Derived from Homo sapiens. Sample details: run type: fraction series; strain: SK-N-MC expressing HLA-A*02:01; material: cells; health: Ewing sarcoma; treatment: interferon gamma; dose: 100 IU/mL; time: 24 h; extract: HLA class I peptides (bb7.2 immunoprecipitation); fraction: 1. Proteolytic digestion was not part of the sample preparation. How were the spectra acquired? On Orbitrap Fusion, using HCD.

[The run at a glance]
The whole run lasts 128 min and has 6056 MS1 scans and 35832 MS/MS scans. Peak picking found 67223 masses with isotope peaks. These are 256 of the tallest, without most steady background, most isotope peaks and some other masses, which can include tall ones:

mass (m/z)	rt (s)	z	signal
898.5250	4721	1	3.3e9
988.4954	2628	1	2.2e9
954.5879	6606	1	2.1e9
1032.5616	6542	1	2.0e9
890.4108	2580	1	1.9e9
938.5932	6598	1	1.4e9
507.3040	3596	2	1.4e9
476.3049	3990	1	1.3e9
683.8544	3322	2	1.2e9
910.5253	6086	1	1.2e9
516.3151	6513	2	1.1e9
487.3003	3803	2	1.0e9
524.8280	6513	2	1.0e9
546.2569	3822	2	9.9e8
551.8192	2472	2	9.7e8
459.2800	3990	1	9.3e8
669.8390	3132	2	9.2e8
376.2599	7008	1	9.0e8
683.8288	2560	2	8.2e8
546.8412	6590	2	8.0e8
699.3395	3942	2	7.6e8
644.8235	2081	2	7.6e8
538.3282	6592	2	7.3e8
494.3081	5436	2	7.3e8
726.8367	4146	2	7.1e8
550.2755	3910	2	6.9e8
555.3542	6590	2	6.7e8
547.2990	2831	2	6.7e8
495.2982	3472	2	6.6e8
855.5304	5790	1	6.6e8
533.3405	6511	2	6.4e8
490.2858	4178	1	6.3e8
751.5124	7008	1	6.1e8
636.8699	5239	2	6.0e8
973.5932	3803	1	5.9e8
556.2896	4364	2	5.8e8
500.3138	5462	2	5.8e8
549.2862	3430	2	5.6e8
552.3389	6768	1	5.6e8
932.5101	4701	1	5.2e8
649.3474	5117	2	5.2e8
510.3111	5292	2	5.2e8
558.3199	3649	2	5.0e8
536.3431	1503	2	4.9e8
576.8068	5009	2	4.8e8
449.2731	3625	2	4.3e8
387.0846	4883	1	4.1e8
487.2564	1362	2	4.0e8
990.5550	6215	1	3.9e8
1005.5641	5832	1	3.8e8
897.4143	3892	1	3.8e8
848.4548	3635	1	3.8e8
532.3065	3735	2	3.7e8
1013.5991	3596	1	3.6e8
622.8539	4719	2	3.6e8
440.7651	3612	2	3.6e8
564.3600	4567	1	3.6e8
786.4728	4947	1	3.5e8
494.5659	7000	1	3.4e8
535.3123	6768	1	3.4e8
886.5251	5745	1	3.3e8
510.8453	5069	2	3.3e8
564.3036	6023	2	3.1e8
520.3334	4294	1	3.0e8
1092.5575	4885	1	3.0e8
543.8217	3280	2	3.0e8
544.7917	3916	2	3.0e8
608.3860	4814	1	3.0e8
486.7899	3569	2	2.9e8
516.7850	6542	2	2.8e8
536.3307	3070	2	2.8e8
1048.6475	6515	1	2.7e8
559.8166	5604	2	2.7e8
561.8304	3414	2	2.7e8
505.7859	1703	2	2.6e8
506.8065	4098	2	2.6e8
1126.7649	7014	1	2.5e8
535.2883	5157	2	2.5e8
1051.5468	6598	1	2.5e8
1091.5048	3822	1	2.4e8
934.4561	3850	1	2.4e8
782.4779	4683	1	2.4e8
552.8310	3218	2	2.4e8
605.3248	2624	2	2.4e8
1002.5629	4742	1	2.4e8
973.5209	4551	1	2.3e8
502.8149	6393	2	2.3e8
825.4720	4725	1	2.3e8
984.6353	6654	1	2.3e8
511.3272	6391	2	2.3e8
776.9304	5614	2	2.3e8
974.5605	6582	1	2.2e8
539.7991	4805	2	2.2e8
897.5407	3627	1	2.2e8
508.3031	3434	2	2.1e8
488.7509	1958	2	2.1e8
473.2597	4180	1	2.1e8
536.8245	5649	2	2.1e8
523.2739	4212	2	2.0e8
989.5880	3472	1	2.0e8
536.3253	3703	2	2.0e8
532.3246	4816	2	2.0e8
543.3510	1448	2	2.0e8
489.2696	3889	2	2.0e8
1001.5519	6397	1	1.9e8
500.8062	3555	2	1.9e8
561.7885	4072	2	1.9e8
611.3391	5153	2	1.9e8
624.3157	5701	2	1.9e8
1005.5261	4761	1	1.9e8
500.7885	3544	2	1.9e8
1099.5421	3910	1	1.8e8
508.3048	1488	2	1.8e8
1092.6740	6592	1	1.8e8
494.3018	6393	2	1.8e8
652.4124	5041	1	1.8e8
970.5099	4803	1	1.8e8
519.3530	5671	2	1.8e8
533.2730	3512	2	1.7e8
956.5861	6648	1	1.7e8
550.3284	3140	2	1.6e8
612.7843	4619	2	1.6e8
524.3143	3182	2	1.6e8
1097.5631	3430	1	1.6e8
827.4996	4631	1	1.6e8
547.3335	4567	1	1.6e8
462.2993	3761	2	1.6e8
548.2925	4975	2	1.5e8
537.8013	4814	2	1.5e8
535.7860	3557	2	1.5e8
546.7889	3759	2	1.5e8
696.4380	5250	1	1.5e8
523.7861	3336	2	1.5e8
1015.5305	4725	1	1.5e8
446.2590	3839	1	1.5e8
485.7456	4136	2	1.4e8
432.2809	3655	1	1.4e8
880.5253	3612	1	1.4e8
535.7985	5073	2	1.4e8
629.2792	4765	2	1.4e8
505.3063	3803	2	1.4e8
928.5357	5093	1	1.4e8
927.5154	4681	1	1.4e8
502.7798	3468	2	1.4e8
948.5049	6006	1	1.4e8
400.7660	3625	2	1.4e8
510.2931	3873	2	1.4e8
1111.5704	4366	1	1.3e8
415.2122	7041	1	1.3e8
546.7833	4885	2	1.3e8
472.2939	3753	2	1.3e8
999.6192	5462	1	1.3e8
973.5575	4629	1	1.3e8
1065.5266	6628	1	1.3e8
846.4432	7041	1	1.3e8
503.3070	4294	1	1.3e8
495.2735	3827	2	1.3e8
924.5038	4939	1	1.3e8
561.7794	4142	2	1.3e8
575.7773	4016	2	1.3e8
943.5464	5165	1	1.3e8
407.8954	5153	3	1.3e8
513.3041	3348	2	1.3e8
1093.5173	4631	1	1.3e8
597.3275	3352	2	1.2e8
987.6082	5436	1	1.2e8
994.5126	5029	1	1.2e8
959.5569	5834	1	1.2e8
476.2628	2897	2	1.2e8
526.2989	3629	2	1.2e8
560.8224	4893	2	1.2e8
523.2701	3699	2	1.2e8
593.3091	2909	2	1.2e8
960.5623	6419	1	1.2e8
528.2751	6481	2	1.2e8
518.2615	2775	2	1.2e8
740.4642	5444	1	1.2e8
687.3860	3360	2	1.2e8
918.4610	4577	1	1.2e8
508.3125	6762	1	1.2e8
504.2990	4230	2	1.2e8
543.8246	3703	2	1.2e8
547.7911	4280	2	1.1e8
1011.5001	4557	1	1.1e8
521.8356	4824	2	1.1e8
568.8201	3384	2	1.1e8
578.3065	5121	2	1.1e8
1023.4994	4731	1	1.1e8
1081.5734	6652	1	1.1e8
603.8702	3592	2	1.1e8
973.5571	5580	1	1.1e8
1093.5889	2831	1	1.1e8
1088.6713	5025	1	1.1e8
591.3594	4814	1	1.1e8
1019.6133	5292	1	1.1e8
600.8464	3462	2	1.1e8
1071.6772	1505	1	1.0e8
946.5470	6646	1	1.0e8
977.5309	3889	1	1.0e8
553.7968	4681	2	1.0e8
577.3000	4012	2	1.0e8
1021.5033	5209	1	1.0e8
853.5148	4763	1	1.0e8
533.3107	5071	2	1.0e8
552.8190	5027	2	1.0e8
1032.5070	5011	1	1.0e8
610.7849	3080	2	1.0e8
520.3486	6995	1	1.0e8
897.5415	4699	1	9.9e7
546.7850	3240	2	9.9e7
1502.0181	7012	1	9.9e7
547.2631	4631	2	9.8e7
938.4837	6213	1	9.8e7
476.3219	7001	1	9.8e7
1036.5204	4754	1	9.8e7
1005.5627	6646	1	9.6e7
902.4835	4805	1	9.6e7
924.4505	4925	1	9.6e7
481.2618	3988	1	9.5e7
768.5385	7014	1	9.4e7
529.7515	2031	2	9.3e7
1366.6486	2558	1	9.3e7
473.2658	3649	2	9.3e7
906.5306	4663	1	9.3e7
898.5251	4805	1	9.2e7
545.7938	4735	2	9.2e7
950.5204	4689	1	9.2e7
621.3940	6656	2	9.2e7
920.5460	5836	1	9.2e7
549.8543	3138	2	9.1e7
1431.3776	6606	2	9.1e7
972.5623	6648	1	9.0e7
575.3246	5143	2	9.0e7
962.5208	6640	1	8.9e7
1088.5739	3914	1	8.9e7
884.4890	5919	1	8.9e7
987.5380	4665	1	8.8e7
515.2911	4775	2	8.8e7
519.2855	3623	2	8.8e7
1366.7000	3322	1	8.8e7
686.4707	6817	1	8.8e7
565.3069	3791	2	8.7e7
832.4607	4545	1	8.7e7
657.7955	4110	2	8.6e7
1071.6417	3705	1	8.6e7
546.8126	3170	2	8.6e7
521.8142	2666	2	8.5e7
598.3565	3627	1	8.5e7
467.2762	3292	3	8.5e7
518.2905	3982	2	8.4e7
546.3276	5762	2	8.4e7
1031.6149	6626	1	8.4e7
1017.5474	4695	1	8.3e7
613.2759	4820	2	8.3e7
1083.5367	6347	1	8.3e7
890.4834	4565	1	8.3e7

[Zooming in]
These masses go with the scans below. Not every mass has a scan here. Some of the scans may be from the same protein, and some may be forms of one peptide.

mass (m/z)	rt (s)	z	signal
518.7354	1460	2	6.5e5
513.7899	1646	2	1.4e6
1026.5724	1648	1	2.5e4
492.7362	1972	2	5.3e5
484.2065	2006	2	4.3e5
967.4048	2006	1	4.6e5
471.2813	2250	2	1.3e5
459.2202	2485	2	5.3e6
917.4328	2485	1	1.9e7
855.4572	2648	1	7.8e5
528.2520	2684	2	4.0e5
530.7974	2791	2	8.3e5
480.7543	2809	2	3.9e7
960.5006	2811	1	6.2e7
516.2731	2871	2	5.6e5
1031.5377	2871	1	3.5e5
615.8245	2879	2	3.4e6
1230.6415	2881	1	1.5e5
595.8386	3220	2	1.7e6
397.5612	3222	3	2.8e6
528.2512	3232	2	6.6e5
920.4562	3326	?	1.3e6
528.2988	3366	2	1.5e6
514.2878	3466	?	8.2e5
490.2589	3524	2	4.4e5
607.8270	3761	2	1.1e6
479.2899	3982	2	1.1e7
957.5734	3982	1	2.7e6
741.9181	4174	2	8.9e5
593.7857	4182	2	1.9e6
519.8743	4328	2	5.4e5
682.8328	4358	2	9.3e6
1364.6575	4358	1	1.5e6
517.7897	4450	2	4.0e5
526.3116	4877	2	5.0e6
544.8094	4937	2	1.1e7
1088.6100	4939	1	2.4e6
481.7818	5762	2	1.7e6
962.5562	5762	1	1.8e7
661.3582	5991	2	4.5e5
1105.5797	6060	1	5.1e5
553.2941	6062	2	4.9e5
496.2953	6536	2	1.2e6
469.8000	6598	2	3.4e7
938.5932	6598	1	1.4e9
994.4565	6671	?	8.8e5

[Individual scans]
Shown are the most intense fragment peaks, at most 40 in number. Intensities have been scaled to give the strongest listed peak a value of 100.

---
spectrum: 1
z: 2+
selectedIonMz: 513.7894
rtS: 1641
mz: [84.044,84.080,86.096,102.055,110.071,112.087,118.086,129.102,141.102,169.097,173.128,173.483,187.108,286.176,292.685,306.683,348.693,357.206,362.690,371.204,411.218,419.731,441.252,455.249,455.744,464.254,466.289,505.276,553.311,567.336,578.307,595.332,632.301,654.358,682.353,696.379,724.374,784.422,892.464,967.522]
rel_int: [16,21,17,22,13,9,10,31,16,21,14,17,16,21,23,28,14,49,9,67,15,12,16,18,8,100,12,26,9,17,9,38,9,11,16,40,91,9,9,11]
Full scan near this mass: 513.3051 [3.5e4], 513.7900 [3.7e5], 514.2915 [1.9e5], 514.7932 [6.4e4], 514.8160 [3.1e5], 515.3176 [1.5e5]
Best match: RIRGEEPAV [high]
What each peak is: 118.086 is y1; 286.176 is y3; 306.683 is b5++; 371.204 is b6++; 419.731 is b7++; 455.249 is b8++; 466.289 is b4-NH3; 595.332 is b5-NH3; 724.374 is b6-NH3; 362.690 is b6-NH3++; 411.218 is b7-NH3++; 892.464 is b8-NH3; 505.276 is precursor-NH3++; 141.102 is internal-PA-CO; 169.097 is internal-PA; 84.044 is immonium E-H2O; 86.096 is immonium L/I; 102.055 is immonium E; 112.087 is immonium R-NH3

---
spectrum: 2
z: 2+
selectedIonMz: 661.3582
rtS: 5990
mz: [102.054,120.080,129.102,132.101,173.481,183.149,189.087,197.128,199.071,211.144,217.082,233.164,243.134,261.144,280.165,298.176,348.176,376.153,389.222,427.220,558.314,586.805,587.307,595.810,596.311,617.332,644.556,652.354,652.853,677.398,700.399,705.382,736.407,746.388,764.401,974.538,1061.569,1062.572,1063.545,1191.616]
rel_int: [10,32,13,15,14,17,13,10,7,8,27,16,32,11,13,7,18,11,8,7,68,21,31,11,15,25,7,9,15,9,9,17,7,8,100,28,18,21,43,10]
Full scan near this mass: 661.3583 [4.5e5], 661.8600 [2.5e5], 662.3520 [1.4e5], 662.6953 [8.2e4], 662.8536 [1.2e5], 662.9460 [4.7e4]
Best match: KLM[Oxidation]DLFPLSEL [high]
What each peak is: 132.101 is y1; 261.144 is y2; 348.176 is y3; 558.314 is y5; 705.382 is y6; 389.222 is b3; 617.332 is b5; 764.401 is b6; 974.538 is b8; 1061.569 is b9; 595.810 is b10++; 243.134 is y2-H2O; 700.399 is b6-CH4SO; 746.388 is b6-H2O; 586.805 is b10-H2O++; 736.407 is a6; 652.354 is precursor-H2O++; 183.149 is internal-PL-CO; 189.087 is internal-SE-CO; 199.071 is internal-SE-H2O; 211.144 is internal-PL; 217.082 is internal-SE; 280.165 is internal-PLS-H2O; 298.176 is internal-PLS; 376.153 is internal-LM[Oxidation]D; 427.220 is internal-PLSE; 102.054 is immonium E; 120.080 is immonium F; 596.311 is b10++ isotope; 652.853 is precursor-H2O++ isotope; 1062.572 is b9 isotope

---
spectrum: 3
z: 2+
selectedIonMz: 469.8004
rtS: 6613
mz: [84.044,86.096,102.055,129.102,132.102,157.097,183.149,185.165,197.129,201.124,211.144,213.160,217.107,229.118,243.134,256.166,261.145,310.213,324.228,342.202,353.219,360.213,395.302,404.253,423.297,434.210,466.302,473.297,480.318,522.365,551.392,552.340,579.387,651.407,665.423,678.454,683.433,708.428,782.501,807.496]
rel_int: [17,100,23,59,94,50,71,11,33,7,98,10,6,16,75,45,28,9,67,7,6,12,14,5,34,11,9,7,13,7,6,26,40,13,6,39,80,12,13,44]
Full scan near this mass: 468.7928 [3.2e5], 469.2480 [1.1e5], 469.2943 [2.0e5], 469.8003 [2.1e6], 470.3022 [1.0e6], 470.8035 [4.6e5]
Best match: GVVPILVEL [high]
What each peak is: 132.102 is y1; 261.145 is y2; 360.213 is y3; 473.297 is y4; 683.433 is y6; 782.501 is y7; 157.097 is b2; 256.166 is b3; 353.219 is b4; 466.302 is b5; 579.387 is b6; 678.454 is b7; 807.496 is b8; 243.134 is y2-H2O; 342.202 is y3-H2O; 665.423 is y6-H2O; 129.102 is a2; 551.392 is a6; 183.149 is internal-PI-CO; 185.165 is internal-LV-CO; 197.129 is internal-VP; 201.124 is internal-VE-CO; 211.144 is internal-PI; 213.160 is internal-LV; 229.118 is internal-VE; 310.213 is internal-VPI; 324.228 is internal-PIL; 423.297 is internal-VPIL; 552.340 is internal-PILVE; 84.044 is immonium E-H2O; 86.096 is immonium L/I; 102.055 is immonium E

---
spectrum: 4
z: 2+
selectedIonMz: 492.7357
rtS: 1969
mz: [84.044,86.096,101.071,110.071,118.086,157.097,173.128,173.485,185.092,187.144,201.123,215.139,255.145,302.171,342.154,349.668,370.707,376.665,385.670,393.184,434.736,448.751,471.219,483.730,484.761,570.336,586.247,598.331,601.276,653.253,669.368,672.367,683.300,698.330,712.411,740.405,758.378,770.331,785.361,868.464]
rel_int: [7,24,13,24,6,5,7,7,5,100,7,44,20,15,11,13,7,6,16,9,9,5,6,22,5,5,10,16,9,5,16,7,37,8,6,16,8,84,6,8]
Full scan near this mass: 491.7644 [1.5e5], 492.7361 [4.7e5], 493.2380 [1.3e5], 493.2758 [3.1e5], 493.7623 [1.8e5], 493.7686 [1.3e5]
Best match: TLSPDSEHV [high]
What each peak is: 118.086 is y1; 255.145 is y2; 471.219 is y4; 586.247 is y5; 683.300 is y6; 342.154 is y6++; 770.331 is y7; 385.670 is y7++; 215.139 is b2; 302.171 is b3; 376.665 is y7-H2O++; 187.144 is a2; 483.730 is precursor-H2O++; 157.097 is internal-SP-CO; 173.128 is internal-LS-CO; 185.092 is internal-SP; 201.123 is internal-LS; 84.044 is immonium E-H2O; 86.096 is immonium L/I; 110.071 is immonium H

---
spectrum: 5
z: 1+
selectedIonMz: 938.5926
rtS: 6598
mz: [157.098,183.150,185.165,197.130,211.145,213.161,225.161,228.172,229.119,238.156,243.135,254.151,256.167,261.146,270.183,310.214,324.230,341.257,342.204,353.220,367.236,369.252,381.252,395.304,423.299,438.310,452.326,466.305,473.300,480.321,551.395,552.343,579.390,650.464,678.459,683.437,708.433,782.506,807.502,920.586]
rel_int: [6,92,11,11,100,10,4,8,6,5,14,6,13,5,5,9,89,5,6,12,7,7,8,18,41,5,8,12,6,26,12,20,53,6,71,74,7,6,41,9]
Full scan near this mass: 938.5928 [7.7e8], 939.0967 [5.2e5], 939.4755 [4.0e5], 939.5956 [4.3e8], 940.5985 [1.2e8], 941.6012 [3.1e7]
The same neutral mass as scan 3, at another charge and at about the same time. The peaks in common include that scan's b5, b6, b7, b8, y2, y4, y6 and y7.
Best match: GVVPILVEL [high]
What each peak is: 261.146 is y2; 473.300 is y4; 683.437 is y6; 782.506 is y7; 157.098 is b2; 256.167 is b3; 353.220 is b4; 466.305 is b5; 579.390 is b6; 678.459 is b7; 807.502 is b8; 243.135 is y2-H2O; 342.204 is y3-H2O; 228.172 is a3; 438.310 is a5; 551.395 is a6; 650.464 is a7; 920.586 is precursor-H2O; 310.214 is internal-VPI; 324.230 is internal-PIL; 423.299 is internal-VPIL; 552.343 is internal-PILVE

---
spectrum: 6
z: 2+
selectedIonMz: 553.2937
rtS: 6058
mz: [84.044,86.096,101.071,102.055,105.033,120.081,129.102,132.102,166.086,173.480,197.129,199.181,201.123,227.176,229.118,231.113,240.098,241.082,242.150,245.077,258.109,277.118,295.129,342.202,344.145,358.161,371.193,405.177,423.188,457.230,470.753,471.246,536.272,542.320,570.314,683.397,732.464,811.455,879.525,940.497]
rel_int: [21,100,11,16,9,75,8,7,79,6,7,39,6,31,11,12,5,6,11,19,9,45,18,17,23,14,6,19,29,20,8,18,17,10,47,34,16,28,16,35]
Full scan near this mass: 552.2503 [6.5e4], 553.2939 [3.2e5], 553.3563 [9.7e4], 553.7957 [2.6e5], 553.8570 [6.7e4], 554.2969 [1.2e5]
Best match: LLDEVIQEF [high]
What each peak is: 166.086 is y1; 295.129 is y2; 423.188 is y3; 536.272 is y4; 227.176 is b2; 342.202 is b3; 471.246 is b4; 570.314 is b5; 683.397 is b6; 811.455 is b7; 940.497 is b8; 277.118 is y2-H2O; 405.177 is y3-H2O; 199.181 is a2; 542.320 is a5; 201.123 is internal-LD-CO; 229.118 is internal-LD; 240.098 is internal-QE-H2O; 242.150 is internal-IQ; 245.077 is internal-DE; 258.109 is internal-QE; 344.145 is internal-DEV; 358.161 is internal-LDE; 371.193 is internal-IQE; 457.230 is internal-LDEV; 84.044 is immonium E-H2O; 86.096 is immonium L/I; 101.071 is immonium Q; 102.055 is immonium E; 120.081 is immonium F

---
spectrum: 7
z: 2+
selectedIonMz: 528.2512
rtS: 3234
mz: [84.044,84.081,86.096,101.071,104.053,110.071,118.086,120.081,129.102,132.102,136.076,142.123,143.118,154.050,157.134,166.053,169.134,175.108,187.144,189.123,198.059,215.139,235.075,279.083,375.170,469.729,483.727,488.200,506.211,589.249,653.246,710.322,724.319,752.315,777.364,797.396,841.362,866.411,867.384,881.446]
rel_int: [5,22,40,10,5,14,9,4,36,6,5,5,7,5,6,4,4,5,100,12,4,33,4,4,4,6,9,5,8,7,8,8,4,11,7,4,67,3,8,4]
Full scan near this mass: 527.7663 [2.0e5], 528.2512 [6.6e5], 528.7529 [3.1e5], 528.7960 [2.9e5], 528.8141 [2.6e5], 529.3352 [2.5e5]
Best match: TIMDKMM[Oxidation]VA [low]; or TIMDKM[Oxidation]MVA [low]
These differ only in where the modification sits.
What each peak is for the first candidate: 189.123 is y2; 710.322 is y6; 841.362 is y7; 215.139 is b2; 867.384 is b7; 483.727 is b8++; 777.364 is y7-CH4SO; 187.144 is a2; 279.083 is internal-MM[Oxidation]; 375.170 is internal-MDK; 506.211 is internal-MDKM; 84.081 is immonium K-NH3; 86.096 is immonium L/I; 104.053 is immonium M

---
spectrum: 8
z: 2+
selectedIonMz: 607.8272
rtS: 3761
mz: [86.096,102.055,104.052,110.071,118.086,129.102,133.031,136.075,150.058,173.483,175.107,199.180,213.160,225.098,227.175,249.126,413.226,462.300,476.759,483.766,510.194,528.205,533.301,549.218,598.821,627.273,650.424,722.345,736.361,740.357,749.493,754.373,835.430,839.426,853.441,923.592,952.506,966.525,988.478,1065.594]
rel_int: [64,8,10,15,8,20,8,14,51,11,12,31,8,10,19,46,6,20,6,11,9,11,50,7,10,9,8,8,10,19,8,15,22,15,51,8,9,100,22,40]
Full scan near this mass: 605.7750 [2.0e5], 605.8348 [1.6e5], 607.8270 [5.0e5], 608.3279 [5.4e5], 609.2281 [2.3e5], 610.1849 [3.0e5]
Best match: ILSESHSVIVM [high]
What each peak is: 150.058 is y1; 249.126 is y2; 988.478 is y9; 227.175 is b2; 754.373 is b7; 853.441 is b8; 966.525 is b9; 483.766 is b9++; 1065.594 is b10; 533.301 is b10++; 736.361 is b7-H2O; 835.430 is b8-H2O; 199.180 is a2; 598.821 is precursor-H2O++; 213.160 is internal-VI; 225.098 is internal-SH; 86.096 is immonium L/I; 102.055 is immonium E; 104.052 is immonium M; 110.071 is immonium H

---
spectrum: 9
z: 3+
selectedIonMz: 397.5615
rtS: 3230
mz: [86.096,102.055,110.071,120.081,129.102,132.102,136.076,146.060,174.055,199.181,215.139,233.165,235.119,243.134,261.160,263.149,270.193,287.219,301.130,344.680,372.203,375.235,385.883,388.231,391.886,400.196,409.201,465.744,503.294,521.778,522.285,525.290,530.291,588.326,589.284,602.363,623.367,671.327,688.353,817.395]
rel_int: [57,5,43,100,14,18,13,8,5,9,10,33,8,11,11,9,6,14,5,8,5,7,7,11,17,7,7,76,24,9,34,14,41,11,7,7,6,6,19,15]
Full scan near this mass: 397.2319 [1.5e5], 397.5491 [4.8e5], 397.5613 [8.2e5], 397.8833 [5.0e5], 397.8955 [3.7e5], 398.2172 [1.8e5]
Best match: KLFPHHIGEL [low]
What each peak is: 132.102 is y1; 623.367 is b5; 530.291 is b9++; 243.134 is y2-H2O; 372.203 is b6-NH3++; 521.778 is b9-NH3++; 391.886 is precursor-NH3+++; 235.119 is internal-PH; 671.327 is internal-PHHIGE; 86.096 is immonium L/I; 102.055 is immonium E; 110.071 is immonium H; 120.081 is immonium F
Likely co-fragmented peptide: FLLEYHNRV, charge 3, m/z 397.55; its peaks: 261.160 is b2; 388.231 is y3; 525.290 is y4; 688.353 is y5; 817.395 is y6

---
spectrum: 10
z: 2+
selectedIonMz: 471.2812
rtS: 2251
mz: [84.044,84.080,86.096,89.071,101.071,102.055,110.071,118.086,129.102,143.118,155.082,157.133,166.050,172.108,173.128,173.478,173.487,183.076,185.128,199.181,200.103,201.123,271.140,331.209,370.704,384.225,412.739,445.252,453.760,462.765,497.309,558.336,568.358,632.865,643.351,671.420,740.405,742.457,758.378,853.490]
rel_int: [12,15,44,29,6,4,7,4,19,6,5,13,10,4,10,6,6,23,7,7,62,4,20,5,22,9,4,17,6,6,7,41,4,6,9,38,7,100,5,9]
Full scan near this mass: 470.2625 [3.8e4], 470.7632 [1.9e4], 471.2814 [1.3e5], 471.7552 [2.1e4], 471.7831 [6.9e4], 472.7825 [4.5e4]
Best match: AQALINRGV [high]
What each peak is: 118.086 is y1; 331.209 is y3; 445.252 is y4; 558.336 is y5; 671.420 is y6; 742.457 is y7; 200.103 is b2; 271.140 is b3; 384.225 is b4; 497.309 is b5; 412.739 is b8++; 853.490 is y8-NH3; 183.076 is b2-NH3; 172.108 is a2; 462.765 is precursor-NH3++; 157.133 is internal-AL-CO; 185.128 is internal-AL; 84.044 is immonium Q-NH3; 86.096 is immonium L/I; 101.071 is immonium Q

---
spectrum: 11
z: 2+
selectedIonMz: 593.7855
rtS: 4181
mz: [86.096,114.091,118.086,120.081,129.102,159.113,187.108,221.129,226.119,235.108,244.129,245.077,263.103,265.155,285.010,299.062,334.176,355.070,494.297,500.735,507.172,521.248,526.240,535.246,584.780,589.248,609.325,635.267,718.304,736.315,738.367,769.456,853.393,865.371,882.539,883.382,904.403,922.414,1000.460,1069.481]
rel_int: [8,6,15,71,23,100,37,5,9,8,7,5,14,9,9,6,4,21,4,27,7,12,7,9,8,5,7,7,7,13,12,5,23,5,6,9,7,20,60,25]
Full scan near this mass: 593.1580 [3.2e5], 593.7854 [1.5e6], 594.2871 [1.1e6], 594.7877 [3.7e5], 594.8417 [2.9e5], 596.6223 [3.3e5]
Best match: SVFDEDKTFV [high]
What each peak is: 118.086 is y1; 265.155 is y2; 494.297 is y4; 609.325 is y5; 738.367 is y6; 853.393 is y7; 1000.460 is y8; 500.735 is y8++; 187.108 is b2; 334.176 is b3; 922.414 is b8; 1069.481 is b9; 535.246 is b9++; 904.403 is b8-H2O; 526.240 is b9-H2O++; 159.113 is a2; 584.780 is precursor-H2O++; 235.108 is internal-FD-CO; 244.129 is internal-DK; 245.077 is internal-DE; 263.103 is internal-FD; 507.172 is internal-FDED; 120.081 is immonium F

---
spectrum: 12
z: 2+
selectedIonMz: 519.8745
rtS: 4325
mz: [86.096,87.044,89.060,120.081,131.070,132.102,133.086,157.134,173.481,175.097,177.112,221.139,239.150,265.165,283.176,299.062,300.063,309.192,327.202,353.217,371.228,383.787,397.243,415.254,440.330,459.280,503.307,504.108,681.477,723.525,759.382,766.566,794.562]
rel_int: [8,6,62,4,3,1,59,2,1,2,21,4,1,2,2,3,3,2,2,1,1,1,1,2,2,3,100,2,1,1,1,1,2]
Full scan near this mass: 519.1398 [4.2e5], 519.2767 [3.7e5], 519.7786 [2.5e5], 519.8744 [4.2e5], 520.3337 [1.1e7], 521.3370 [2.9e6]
Best match: ALVRKLILL [fairly high]
What each peak is: 132.102 is y1; 681.477 is b6; 794.562 is b7; 157.134 is a2; 766.566 is a7; 86.096 is immonium L/I

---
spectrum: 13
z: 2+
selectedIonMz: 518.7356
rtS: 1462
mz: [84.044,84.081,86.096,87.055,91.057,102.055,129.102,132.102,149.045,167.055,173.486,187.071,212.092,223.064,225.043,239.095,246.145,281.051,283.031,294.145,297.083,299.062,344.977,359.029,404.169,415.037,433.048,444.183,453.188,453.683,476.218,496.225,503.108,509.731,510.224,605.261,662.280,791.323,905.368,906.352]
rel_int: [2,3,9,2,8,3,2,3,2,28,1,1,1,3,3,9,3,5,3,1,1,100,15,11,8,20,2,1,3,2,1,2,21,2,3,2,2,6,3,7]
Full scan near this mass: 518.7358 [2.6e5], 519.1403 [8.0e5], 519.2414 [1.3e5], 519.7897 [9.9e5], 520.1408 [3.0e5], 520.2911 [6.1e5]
Best match: KM[Oxidation]AEEGENL [fairly high]
What each peak is: 132.102 is y1; 246.145 is y2; 476.218 is b4; 605.261 is b5; 662.280 is b6; 791.323 is b7; 905.368 is b8; 453.188 is b8++; 444.183 is b8-H2O++; 509.731 is precursor-H2O++; 510.224 is precursor-NH3++; 84.044 is immonium E-H2O; 84.081 is immonium K-NH3; 86.096 is immonium L/I; 87.055 is immonium N; 102.055 is immonium E

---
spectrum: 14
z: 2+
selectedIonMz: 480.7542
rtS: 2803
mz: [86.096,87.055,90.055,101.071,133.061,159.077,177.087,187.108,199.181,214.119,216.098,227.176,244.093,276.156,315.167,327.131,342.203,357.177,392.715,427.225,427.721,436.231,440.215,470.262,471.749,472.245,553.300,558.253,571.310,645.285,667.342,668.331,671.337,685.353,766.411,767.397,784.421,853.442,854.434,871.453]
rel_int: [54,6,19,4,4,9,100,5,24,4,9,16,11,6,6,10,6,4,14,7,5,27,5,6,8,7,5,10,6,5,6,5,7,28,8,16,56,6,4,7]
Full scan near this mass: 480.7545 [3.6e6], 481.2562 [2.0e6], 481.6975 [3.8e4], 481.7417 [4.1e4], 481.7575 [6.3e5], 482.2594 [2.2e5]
Best match: ILDQTNVSA [high]
What each peak is: 90.055 is y1; 177.087 is y2; 276.156 is y3; 227.176 is b2; 342.203 is b3; 470.262 is b4; 571.310 is b5; 685.353 is b6; 784.421 is b7; 871.453 is b8; 159.077 is y2-H2O; 553.300 is b5-H2O; 667.342 is b6-H2O; 668.331 is b6-NH3; 766.411 is b7-H2O; 767.397 is b7-NH3; 853.442 is b8-H2O; 854.434 is b8-NH3; 199.181 is a2; 471.749 is precursor-H2O++; 472.245 is precursor-NH3++; 187.108 is internal-VS; 214.119 is internal-NV; 216.098 is internal-TN; 244.093 is internal-DQ; 315.167 is internal-TNV; 357.177 is internal-LDQ; 86.096 is immonium L/I; 87.055 is immonium N; 101.071 is immonium Q

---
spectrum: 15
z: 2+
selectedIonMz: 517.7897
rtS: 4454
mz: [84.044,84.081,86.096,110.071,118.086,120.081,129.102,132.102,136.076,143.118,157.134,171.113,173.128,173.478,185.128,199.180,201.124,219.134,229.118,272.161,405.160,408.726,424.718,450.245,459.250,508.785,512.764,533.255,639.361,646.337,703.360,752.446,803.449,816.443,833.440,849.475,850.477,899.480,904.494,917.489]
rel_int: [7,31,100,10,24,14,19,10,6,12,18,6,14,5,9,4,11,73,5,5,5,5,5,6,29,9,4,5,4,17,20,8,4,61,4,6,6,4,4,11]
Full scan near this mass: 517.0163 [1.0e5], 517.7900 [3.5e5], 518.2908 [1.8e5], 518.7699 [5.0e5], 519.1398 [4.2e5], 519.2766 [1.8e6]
Best match: KM[Oxidation]WAIGITV [high]
What each peak is: 118.086 is y1; 219.134 is y2; 533.255 is b4; 646.337 is b5; 703.360 is b6; 816.443 is b7; 408.726 is b7++; 917.489 is b8; 459.250 is b8++; 201.124 is y2-H2O; 639.361 is b6-CH4SO; 752.446 is b7-CH4SO; 899.480 is b8-H2O; 450.245 is b8-H2O++; 508.785 is precursor-H2O++; 143.118 is internal-IG-CO; 157.134 is internal-AI-CO; 171.113 is internal-IG; 185.128 is internal-AI; 272.161 is internal-GIT; 405.160 is internal-M[Oxidation]WA; 84.081 is immonium K-NH3; 86.096 is immonium L/I

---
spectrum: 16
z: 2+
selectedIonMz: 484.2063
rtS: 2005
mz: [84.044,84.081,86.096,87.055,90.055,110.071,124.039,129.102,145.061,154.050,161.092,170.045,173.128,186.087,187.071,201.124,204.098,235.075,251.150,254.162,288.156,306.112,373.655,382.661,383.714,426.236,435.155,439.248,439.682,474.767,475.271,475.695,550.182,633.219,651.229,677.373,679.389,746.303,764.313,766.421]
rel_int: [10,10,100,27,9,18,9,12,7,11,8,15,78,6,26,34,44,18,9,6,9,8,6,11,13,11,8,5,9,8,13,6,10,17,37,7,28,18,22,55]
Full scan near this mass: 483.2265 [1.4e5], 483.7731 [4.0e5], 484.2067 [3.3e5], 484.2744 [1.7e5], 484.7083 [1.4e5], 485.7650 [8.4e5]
Best match: SM[Oxidation]AEDTINA [high]
What each peak is: 90.055 is y1; 204.098 is y2; 235.075 is b2; 306.112 is b3; 435.155 is b4; 550.182 is b5; 651.229 is b6; 764.313 is b7; 186.087 is y2-H2O; 187.071 is y2-NH3; 633.219 is b6-H2O; 746.303 is b7-H2O; 475.695 is precursor-NH3++; 84.044 is immonium E-H2O; 86.096 is immonium L/I; 87.055 is immonium N

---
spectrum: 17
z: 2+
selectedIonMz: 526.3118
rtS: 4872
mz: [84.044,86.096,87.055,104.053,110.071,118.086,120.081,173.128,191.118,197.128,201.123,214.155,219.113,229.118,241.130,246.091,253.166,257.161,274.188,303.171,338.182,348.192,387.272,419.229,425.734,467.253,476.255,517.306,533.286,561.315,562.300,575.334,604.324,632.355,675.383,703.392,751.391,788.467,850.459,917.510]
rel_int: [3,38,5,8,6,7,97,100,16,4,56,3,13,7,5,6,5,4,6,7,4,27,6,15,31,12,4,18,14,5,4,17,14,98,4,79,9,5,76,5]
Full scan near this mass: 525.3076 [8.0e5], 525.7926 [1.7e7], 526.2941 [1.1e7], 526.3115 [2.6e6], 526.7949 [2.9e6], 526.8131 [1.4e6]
Best match: QLLSHILEV [low]
What each peak is: 118.086 is y1; 229.118 is y2-H2O; 561.315 is b5-H2O; 562.300 is b5-NH3; 675.383 is b6-NH3; 788.467 is b7-NH3; 917.510 is b8-NH3; 214.155 is a2; 517.306 is precursor-H2O++; 84.044 is immonium E-H2O; 86.096 is immonium L/I; 110.071 is immonium H
Likely co-fragmented peptide: SLFAGGMLRV, charge 2, m/z 525.79; its peaks: 201.123 is b2; 274.188 is y2; 348.192 is b3; 387.272 is y3; 419.229 is b4; 575.334 is y5; 632.355 is y6; 703.392 is y7; 850.459 is y8

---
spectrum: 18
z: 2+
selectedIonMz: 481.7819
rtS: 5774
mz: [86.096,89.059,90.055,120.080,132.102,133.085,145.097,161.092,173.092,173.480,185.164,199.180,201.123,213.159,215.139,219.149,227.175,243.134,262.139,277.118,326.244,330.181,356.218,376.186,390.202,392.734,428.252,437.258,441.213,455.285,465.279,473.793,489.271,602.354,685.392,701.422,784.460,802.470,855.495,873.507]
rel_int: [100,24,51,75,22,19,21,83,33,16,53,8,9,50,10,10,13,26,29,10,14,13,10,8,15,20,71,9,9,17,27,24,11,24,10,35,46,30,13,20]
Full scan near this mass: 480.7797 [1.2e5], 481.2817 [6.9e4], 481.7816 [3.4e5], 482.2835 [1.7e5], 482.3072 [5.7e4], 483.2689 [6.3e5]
Best match: VLLEFVTAA [high]
What each peak is: 90.055 is y1; 161.092 is y2; 262.139 is y3; 213.159 is b2; 326.244 is b3; 455.285 is b4; 602.354 is b5; 701.422 is b6; 802.470 is b7; 873.507 is b8; 784.460 is b7-H2O; 855.495 is b8-H2O; 185.164 is a2; 145.097 is internal-TA-CO; 173.092 is internal-TA; 199.180 is internal-LL-CO; 201.123 is internal-VT; 215.139 is internal-LE-CO; 227.175 is internal-LL; 243.134 is internal-LE; 277.118 is internal-EF; 356.218 is internal-LLE; 376.186 is internal-EFV; 390.202 is internal-LEF; 489.271 is internal-LEFV; 86.096 is immonium L/I; 120.080 is immonium F

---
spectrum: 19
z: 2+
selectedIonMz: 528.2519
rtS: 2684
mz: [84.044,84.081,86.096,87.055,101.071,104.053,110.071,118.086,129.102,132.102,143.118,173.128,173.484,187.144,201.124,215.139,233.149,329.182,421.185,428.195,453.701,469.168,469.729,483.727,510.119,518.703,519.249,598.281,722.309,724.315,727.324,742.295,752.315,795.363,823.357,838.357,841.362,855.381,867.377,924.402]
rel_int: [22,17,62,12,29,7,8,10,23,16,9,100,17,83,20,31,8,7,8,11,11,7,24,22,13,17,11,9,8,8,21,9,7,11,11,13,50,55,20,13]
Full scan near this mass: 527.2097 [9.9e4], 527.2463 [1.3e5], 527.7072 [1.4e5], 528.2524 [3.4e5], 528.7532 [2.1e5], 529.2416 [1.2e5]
Best match: TIM[Oxidation]DKMMVA [very low]; or TIMDKMM[Oxidation]VA [very low]; or TIMDKM[Oxidation]MVA [very low]
These differ only in where the modification sits.
What each peak is for the first candidate: 841.362 is y7; 421.185 is y7++; 215.139 is b2; 867.377 is b7; 483.727 is b8++; 823.357 is y7-H2O; 187.144 is a2; 519.249 is precursor-H2O++; 84.081 is immonium K-NH3; 86.096 is immonium L/I; 104.053 is immonium M

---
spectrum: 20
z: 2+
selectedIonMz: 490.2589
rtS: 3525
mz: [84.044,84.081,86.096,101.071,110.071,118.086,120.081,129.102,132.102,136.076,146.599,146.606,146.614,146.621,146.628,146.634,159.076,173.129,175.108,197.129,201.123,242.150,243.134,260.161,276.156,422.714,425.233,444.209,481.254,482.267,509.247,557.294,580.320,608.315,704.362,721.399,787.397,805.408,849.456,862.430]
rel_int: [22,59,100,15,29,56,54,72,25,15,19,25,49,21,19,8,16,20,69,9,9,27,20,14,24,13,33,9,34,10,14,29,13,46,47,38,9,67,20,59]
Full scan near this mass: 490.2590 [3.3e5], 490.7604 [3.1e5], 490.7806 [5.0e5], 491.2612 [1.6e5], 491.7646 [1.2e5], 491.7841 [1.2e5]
Best match: KGEELFTGV [high]
What each peak is: 118.086 is y1; 175.108 is y2; 276.156 is y3; 444.209 is b4; 557.294 is b5; 704.362 is b6; 805.408 is b7; 862.430 is b8; 787.397 is b7-H2O; 422.714 is b8-H2O++; 481.254 is precursor-H2O++; 159.076 is internal-TG; 243.134 is internal-EL; 84.044 is immonium E-H2O; 84.081 is immonium K-NH3; 86.096 is immonium L/I; 120.081 is immonium F
Likely co-fragmented peptide: SLHNGVIQL, charge 2, m/z 490.78; its peaks: 132.102 is y1; 201.123 is b2; 260.161 is y2; 509.247 is b5; 608.315 is b6; 721.399 is b7; 849.456 is b8

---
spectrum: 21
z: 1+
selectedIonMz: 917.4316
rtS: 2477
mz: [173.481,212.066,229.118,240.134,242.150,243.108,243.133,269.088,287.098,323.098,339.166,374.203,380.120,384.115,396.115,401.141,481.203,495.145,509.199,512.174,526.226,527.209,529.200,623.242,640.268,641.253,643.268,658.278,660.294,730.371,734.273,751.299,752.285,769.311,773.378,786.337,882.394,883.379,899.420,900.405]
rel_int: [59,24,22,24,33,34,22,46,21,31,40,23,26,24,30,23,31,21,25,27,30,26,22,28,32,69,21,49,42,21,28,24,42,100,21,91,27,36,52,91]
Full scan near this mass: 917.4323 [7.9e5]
Best match: GSIDGNNQL [high]
What each peak is: 374.203 is y3; 660.294 is y6; 773.378 is y7; 658.278 is b7; 786.337 is b8; 242.150 is y2-H2O; 643.268 is y6-NH3; 526.226 is b6-H2O; 527.209 is b6-NH3; 640.268 is b7-H2O; 641.253 is b7-NH3; 769.311 is b8-NH3; 899.420 is precursor-H2O; 900.405 is precursor-NH3; 229.118 is internal-ID; 243.108 is internal-NQ; 287.098 is internal-DGN; 401.141 is internal-DGNN

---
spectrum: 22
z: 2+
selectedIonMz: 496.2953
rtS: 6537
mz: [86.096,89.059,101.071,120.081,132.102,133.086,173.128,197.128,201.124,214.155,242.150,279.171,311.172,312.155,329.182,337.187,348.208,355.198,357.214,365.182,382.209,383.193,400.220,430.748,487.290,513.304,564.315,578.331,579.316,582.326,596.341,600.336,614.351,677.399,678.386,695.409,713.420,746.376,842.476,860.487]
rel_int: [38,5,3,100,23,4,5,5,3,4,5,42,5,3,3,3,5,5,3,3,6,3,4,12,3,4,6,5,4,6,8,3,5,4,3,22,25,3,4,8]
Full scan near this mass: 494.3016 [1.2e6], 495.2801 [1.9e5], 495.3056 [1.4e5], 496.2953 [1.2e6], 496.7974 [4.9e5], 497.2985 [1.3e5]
Best match: QLSAITVFL [high]
What each peak is: 132.102 is y1; 279.171 is y2; 242.150 is b2; 329.182 is b3; 400.220 is b4; 513.304 is b5; 614.351 is b6; 713.420 is b7; 860.487 is b8; 311.172 is b3-H2O; 312.155 is b3-NH3; 382.209 is b4-H2O; 383.193 is b4-NH3; 596.341 is b6-H2O; 695.409 is b7-H2O; 842.476 is b8-H2O; 101.071 is a1; 214.155 is a2; 487.290 is precursor-H2O++; 173.128 is internal-LS-CO; 201.124 is internal-LS; 86.096 is immonium L/I; 120.081 is immonium F

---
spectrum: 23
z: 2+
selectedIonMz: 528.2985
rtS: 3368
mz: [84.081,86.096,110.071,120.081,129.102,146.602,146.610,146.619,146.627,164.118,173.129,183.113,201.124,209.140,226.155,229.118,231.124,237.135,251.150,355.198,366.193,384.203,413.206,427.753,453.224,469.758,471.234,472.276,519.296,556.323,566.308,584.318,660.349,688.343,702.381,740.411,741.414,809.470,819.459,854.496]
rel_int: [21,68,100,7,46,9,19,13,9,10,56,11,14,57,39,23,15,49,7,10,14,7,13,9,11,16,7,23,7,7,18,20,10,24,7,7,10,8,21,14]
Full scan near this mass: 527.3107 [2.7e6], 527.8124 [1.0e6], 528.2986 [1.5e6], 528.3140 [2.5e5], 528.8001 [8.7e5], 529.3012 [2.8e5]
Best match: HVFSLPKEV [high]
What each peak is: 472.276 is y4; 819.459 is y7; 237.135 is b2; 384.203 is b3; 471.234 is b4; 584.318 is b5; 809.470 is b7; 469.758 is b8++; 229.118 is y2-H2O; 366.193 is b3-H2O; 453.224 is b4-H2O; 566.308 is b5-H2O; 209.140 is a2; 556.323 is a5; 519.296 is precursor-H2O++; 173.129 is internal-SL-CO; 183.113 is internal-SL-H2O; 201.124 is internal-SL; 226.155 is internal-PK; 355.198 is internal-PKE; 84.081 is immonium K-NH3; 86.096 is immonium L/I; 110.071 is immonium H; 120.081 is immonium F

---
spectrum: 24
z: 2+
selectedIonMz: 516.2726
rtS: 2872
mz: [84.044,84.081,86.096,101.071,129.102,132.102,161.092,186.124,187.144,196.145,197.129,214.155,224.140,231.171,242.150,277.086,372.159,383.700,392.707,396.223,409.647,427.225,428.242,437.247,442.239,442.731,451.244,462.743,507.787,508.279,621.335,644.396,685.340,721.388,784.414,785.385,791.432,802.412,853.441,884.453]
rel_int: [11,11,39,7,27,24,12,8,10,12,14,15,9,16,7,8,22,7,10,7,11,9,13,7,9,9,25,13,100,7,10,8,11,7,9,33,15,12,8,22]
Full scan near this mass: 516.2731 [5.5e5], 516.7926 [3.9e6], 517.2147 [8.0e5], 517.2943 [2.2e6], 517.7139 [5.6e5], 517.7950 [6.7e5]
Relative to scan 14, this peptide measures about 71.04 Da heavier. Shared peaks include that scan's b6 and b7. Moved by the same mass: scan 14's y1 to 161.092 (y2 here).
Best match: ILDQTNVSAA [fairly high]
What each peak is: 161.092 is y2; 685.340 is b6; 784.414 is b7; 853.441 is b8-H2O; 84.044 is immonium Q-NH3; 86.096 is immonium L/I; 101.071 is immonium Q

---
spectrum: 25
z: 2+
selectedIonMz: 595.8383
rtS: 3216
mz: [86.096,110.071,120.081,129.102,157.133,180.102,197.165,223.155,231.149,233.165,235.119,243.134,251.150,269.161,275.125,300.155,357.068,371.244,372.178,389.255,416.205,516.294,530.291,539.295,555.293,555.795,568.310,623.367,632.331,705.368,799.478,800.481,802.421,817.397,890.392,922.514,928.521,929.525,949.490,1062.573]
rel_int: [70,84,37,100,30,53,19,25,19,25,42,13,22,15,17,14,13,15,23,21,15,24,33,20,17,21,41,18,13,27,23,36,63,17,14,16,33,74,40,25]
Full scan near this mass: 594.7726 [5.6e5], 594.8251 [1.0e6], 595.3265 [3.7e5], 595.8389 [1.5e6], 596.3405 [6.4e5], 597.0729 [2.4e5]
Best match: KLFPHHIGEL [high]
What each peak is: 568.310 is y5; 705.368 is y6; 802.421 is y7; 949.490 is y8; 1062.573 is y9; 389.255 is b3; 623.367 is b5; 530.291 is b9++; 243.134 is y2-H2O; 300.155 is y3-H2O; 371.244 is b3-H2O; 223.155 is internal-HI-CO; 235.119 is internal-PH; 251.150 is internal-HI; 275.125 is internal-HH; 372.178 is internal-PHH; 86.096 is immonium L/I; 110.071 is immonium H; 120.081 is immonium F

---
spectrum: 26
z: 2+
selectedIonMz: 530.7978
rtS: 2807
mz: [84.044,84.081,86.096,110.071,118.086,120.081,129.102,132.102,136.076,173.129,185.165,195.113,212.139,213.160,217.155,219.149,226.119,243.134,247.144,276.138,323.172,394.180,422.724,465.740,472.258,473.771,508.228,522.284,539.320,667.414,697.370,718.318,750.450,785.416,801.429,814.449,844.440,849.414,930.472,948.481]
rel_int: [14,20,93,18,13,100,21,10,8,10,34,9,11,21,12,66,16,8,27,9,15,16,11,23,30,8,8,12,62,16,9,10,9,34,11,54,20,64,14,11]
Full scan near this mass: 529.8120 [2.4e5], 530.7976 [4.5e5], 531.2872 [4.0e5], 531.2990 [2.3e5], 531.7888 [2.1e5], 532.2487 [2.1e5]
Best match: FVM[Oxidation]KPPQVV [high]
What each peak is: 118.086 is y1; 217.155 is y2; 539.320 is y5; 667.414 is y6; 814.449 is y7; 247.144 is b2; 394.180 is b3; 844.440 is b7; 422.724 is b7++; 472.258 is b8++; 750.450 is y7-CH4SO; 219.149 is a2; 195.113 is internal-PP; 226.119 is internal-PQ; 276.138 is internal-M[Oxidation]K; 323.172 is internal-PPQ; 84.044 is immonium Q-NH3; 84.081 is immonium K-NH3; 120.081 is immonium F
Likely co-fragmented peptide: IVADRM[Oxidation]VEI, charge 2, m/z 531.29; its peaks: 132.102 is y1; 213.160 is b2; 801.429 is b7; 849.414 is y7; 930.472 is b8; 948.481 is y8

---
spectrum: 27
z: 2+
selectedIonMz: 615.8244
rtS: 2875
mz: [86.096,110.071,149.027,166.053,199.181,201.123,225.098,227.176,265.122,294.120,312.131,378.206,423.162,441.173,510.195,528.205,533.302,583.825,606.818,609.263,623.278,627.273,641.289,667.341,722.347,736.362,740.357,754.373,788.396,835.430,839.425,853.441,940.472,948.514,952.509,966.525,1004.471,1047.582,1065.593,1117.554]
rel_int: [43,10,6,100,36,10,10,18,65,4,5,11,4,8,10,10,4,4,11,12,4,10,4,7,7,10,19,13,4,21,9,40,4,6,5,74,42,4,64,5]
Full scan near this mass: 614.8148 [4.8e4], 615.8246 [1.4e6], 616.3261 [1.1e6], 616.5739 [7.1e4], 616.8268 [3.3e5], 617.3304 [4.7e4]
Compared with scan 8, the neutral mass is about 15.99 Da heavier. The peaks in common include scan 8's b2, b7, b8, b9, b10 and b10++. Shifted by that mass: scan 8's y1 to 166.053, y2 to 265.122, y9 to 1004.471.
Best match: ILSESHSVIVM[Oxidation] [high]
What each peak is: 166.053 is y1; 265.122 is y2; 378.206 is y3; 788.396 is y7; 1004.471 is y9; 1117.554 is y10; 227.176 is b2; 667.341 is b6; 754.373 is b7; 853.441 is b8; 966.525 is b9; 1065.593 is b10; 533.302 is b10++; 201.123 is y2-CH4SO; 940.472 is y9-CH4SO; 736.362 is b7-H2O; 835.430 is b8-H2O; 948.514 is b9-H2O; 1047.582 is b10-H2O; 199.181 is a2; 583.825 is precursor-CH4SO++; 606.818 is precursor-H2O++; 225.098 is internal-SH; 294.120 is internal-SHS-H2O; 312.131 is internal-SHS; 441.173 is internal-SESH; 86.096 is immonium L/I; 110.071 is immonium H

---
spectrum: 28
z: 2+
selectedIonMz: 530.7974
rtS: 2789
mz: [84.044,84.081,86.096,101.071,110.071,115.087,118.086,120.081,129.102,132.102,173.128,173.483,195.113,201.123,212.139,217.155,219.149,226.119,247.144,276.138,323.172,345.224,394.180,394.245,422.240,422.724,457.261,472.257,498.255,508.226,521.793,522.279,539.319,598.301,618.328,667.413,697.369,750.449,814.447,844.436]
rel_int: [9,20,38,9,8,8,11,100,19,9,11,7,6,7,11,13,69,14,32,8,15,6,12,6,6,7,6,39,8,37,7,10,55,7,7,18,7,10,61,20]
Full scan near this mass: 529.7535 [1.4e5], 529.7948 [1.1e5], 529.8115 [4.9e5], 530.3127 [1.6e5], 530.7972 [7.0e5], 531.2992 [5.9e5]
Same precursor as scan 26 and at about the same time. The peaks in common include scan 26's b7, b7++, b8++, y1, y2, y5, y6 and y7.
Best match: FVM[Oxidation]KPPQVV [high]
What each peak is: 118.086 is y1; 217.155 is y2; 539.319 is y5; 667.413 is y6; 814.447 is y7; 457.261 is y8++; 247.144 is b2; 394.180 is b3; 522.279 is b4; 844.436 is b7; 422.724 is b7++; 472.257 is b8++; 750.449 is y7-CH4SO; 219.149 is a2; 521.793 is precursor-H2O++; 195.113 is internal-PP; 226.119 is internal-PQ; 276.138 is internal-M[Oxidation]K; 323.172 is internal-PPQ; 422.240 is internal-PPQV; 84.044 is immonium Q-NH3; 84.081 is immonium K-NH3; 101.071 is immonium Q; 120.081 is immonium F

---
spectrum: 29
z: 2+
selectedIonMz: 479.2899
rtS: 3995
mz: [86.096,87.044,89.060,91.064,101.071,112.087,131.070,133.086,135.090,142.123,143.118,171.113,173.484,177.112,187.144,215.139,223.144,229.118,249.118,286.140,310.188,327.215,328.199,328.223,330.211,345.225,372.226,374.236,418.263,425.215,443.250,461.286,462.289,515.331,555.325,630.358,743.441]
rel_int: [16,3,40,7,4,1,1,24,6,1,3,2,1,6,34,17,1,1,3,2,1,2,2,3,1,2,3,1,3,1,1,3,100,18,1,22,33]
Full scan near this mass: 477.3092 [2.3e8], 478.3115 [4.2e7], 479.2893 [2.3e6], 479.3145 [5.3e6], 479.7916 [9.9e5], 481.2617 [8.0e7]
Best match: TLIDGIRVA [high]
What each peak is: 345.225 is y3; 515.331 is y5; 630.358 is y6; 743.441 is y7; 372.226 is y7++; 215.139 is b2; 328.223 is b3; 443.250 is b4; 171.113 is y2-H2O; 327.215 is y3-H2O; 328.199 is y3-NH3; 187.144 is a2; 229.118 is internal-ID; 286.140 is internal-IDG; 86.096 is immonium L/I; 112.087 is immonium R-NH3

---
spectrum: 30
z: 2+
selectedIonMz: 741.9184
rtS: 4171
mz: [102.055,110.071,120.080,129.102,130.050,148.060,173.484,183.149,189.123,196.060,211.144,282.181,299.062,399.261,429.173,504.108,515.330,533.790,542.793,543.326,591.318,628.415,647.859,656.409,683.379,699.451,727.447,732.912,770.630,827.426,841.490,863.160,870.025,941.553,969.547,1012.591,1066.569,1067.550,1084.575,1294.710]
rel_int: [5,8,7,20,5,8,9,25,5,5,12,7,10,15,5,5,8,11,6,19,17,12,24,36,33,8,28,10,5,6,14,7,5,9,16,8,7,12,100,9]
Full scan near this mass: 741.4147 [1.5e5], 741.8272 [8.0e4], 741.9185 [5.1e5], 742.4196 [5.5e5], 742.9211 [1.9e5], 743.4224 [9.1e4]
Best match: RLSSVIANQDPIAV [high]
What each peak is: 189.123 is y2; 399.261 is y4; 827.426 is y8; 543.326 is b5; 656.409 is b6; 727.447 is b7; 841.490 is b8; 969.547 is b9; 1084.575 is b10; 542.793 is b10++; 591.318 is b11++; 1294.710 is b12; 647.859 is b12++; 683.379 is b13++; 1066.569 is b10-H2O; 1067.550 is b10-NH3; 533.790 is b10-H2O++; 515.330 is a5; 628.415 is a6; 699.451 is a7; 941.553 is a9; 732.912 is precursor-H2O++; 183.149 is internal-PI-CO; 211.144 is internal-PI; 282.181 is internal-PIA; 429.173 is internal-ANQD

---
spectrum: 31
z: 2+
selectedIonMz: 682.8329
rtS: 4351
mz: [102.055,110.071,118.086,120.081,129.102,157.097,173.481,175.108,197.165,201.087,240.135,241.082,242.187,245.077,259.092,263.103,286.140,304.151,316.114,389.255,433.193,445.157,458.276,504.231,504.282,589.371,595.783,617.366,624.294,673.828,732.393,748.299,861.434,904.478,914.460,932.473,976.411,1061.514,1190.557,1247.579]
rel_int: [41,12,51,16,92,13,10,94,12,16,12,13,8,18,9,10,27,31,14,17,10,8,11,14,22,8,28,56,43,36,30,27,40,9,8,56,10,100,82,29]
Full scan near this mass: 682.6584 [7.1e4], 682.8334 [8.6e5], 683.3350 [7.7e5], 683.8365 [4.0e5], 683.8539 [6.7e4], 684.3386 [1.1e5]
Best match: KIFDIDEAEEGV [high]
What each peak is: 118.086 is y1; 175.108 is y2; 304.151 is y3; 433.193 is y4; 504.231 is y5; 748.299 is y7; 976.411 is y9; 242.187 is b2; 389.255 is b3; 504.282 is b4; 617.366 is b5; 732.393 is b6; 861.434 is b7; 932.473 is b8; 1061.514 is b9; 1190.557 is b10; 595.783 is b10++; 1247.579 is b11; 624.294 is b11++; 157.097 is y2-H2O; 286.140 is y3-H2O; 914.460 is b8-H2O; 589.371 is a5; 904.478 is a8; 673.828 is precursor-H2O++; 201.087 is internal-EA; 241.082 is internal-EE-H2O; 245.077 is internal-DE; 259.092 is internal-EE; 263.103 is internal-FD; 316.114 is internal-DEA; 445.157 is internal-DEAE; 102.055 is immonium E; 120.081 is immonium F

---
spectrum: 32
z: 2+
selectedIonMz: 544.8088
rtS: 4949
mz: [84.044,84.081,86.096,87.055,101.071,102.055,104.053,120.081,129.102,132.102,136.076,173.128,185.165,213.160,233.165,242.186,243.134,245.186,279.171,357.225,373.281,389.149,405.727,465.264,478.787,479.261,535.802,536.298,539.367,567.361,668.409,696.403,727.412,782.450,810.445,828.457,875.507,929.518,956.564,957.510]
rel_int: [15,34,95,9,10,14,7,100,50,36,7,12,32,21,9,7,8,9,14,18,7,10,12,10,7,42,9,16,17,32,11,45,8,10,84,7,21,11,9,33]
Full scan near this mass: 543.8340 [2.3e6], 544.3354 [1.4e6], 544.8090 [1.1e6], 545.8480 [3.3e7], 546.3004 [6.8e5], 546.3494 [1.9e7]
Best match: RLSPIENFL [high]
What each peak is: 132.102 is y1; 279.171 is y2; 357.225 is b3; 567.361 is b5; 696.403 is b6; 810.445 is b7; 405.727 is b7++; 957.510 is b8; 479.261 is b8++; 539.367 is a5; 668.409 is a6; 782.450 is a7; 929.518 is a8; 535.802 is precursor-H2O++; 536.298 is precursor-NH3++; 243.134 is internal-IE; 84.044 is immonium E-H2O; 86.096 is immonium L/I; 87.055 is immonium N; 102.055 is immonium E; 120.081 is immonium F

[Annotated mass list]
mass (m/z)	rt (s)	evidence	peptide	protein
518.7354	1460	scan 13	KM[Oxidation]AEEGENL	GMEB2
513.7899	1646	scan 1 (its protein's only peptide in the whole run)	RIRGEEPAV	DPH5 (rests on one peptide)
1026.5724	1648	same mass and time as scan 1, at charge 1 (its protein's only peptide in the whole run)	RIRGEEPAV	DPH5 (rests on one peptide)
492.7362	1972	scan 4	TLSPDSEHV	AKAP9
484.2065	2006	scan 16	SM[Oxidation]AEDTINA	GPD2
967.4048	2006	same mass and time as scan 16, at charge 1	SM[Oxidation]AEDTINA	GPD2
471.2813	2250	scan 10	AQALINRGV	NOP2
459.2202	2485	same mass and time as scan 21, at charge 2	GSIDGNNQL	EIF2S2
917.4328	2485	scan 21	GSIDGNNQL	EIF2S2
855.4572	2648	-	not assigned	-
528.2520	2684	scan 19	TIM[Oxidation]DKMMVA (site uncertain)	HNRNPU
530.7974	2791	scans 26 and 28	FVM[Oxidation]KPPQVV	EIF2S2
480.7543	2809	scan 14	ILDQTNVSA	HNRNPU
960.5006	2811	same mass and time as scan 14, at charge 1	ILDQTNVSA	HNRNPU
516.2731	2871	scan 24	ILDQTNVSAA	HNRNPU
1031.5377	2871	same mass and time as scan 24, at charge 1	ILDQTNVSAA	HNRNPU
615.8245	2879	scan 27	ILSESHSVIVM[Oxidation]	NRG1
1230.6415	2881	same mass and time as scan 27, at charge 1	ILSESHSVIVM[Oxidation]	NRG1
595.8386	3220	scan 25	KLFPHHIGEL	TRAPPC8
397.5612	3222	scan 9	KLFPHHIGEL (uncertain)	TRAPPC8, if the peptide is right
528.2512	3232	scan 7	TIMDKMM[Oxidation]VA (site uncertain)	HNRNPU
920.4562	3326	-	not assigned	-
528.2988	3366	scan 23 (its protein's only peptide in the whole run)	HVFSLPKEV	LPCAT2 (rests on one peptide)
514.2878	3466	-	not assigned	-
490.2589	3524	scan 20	KGEELFTGV	GFP
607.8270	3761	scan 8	ILSESHSVIVM	NRG1
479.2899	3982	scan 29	TLIDGIRVA	FAM83D
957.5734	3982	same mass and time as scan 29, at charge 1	TLIDGIRVA	FAM83D
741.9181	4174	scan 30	RLSSVIANQDPIAV	NRG1
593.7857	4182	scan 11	SVFDEDKTFV	AKAP9
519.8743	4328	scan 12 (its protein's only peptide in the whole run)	ALVRKLILL	GPX7 (rests on one peptide)
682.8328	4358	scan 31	KIFDIDEAEEGV	EIF2S2
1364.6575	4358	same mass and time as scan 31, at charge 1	KIFDIDEAEEGV	EIF2S2
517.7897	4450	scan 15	KM[Oxidation]WAIGITV	VAMP3
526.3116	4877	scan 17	QLLSHILEV (uncertain)	DOCK1, if the peptide is right
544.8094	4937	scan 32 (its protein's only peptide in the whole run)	RLSPIENFL	P3H2 (rests on one peptide)
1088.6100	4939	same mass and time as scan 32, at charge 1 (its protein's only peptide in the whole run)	RLSPIENFL	P3H2 (rests on one peptide)
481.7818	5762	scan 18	VLLEFVTAA	GFP
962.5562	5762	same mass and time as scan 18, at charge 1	VLLEFVTAA	GFP
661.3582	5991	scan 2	KLM[Oxidation]DLFPLSEL	NOP2
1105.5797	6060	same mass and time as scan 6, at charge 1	LLDEVIQEF	GMEB2
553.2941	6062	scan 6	LLDEVIQEF	GMEB2
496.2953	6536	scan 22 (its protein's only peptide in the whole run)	QLSAITVFL	MPDU1 (rests on one peptide)
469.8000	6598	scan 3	GVVPILVEL	GFP
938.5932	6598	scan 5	GVVPILVEL	GFP
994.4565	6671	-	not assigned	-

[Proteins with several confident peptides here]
- Scans 2 and 10: 2 peptides of 28S rRNA (cytosine(4447)-C(5))-methyltransferase (NOP2, P46087). These scans cover residues 287-297 and 325-333 of its 812 residues.
- Scans 3, 5, 18 and 20: 3 peptides of Green fluorescent protein (GFP, P42212, Aequorea victoria). These scans cover residues 3-18 and 219-227 of its 238 residues.
- Scans 4 and 11: 2 peptides of A-kinase anchor protein 9 (AKAP9, Q99996). These scans cover residues 915-924 and 3688-3696 of its 3907 residues.
- Scans 6 and 13: 2 peptides of Glucocorticoid modulatory element-binding protein 2 (GMEB2, Q9UKD1). These scans cover residues 78-86 and 245-253 of its 530 residues.
- Scans 7, 14, 19 and 24: 3 peptides of Heterogeneous nuclear ribonucleoprotein U (HNRNPU, Q00839). These scans cover residues 532-540 and 578-587 of its 825 residues.
- Scans 8, 27 and 30: 2 peptides of Pro-neuregulin-1, membrane-bound isoform (NRG1, Q02297). These scans cover residues 363-373 and 627-640 of its 640 residues.
- Scans 21, 26, 28 and 31: 3 peptides of Eukaryotic translation initiation factor 2 subunit 2 (EIF2S2, P20042). These scans cover residues 87-98, 202-210 and 248-256 of its 333 residues.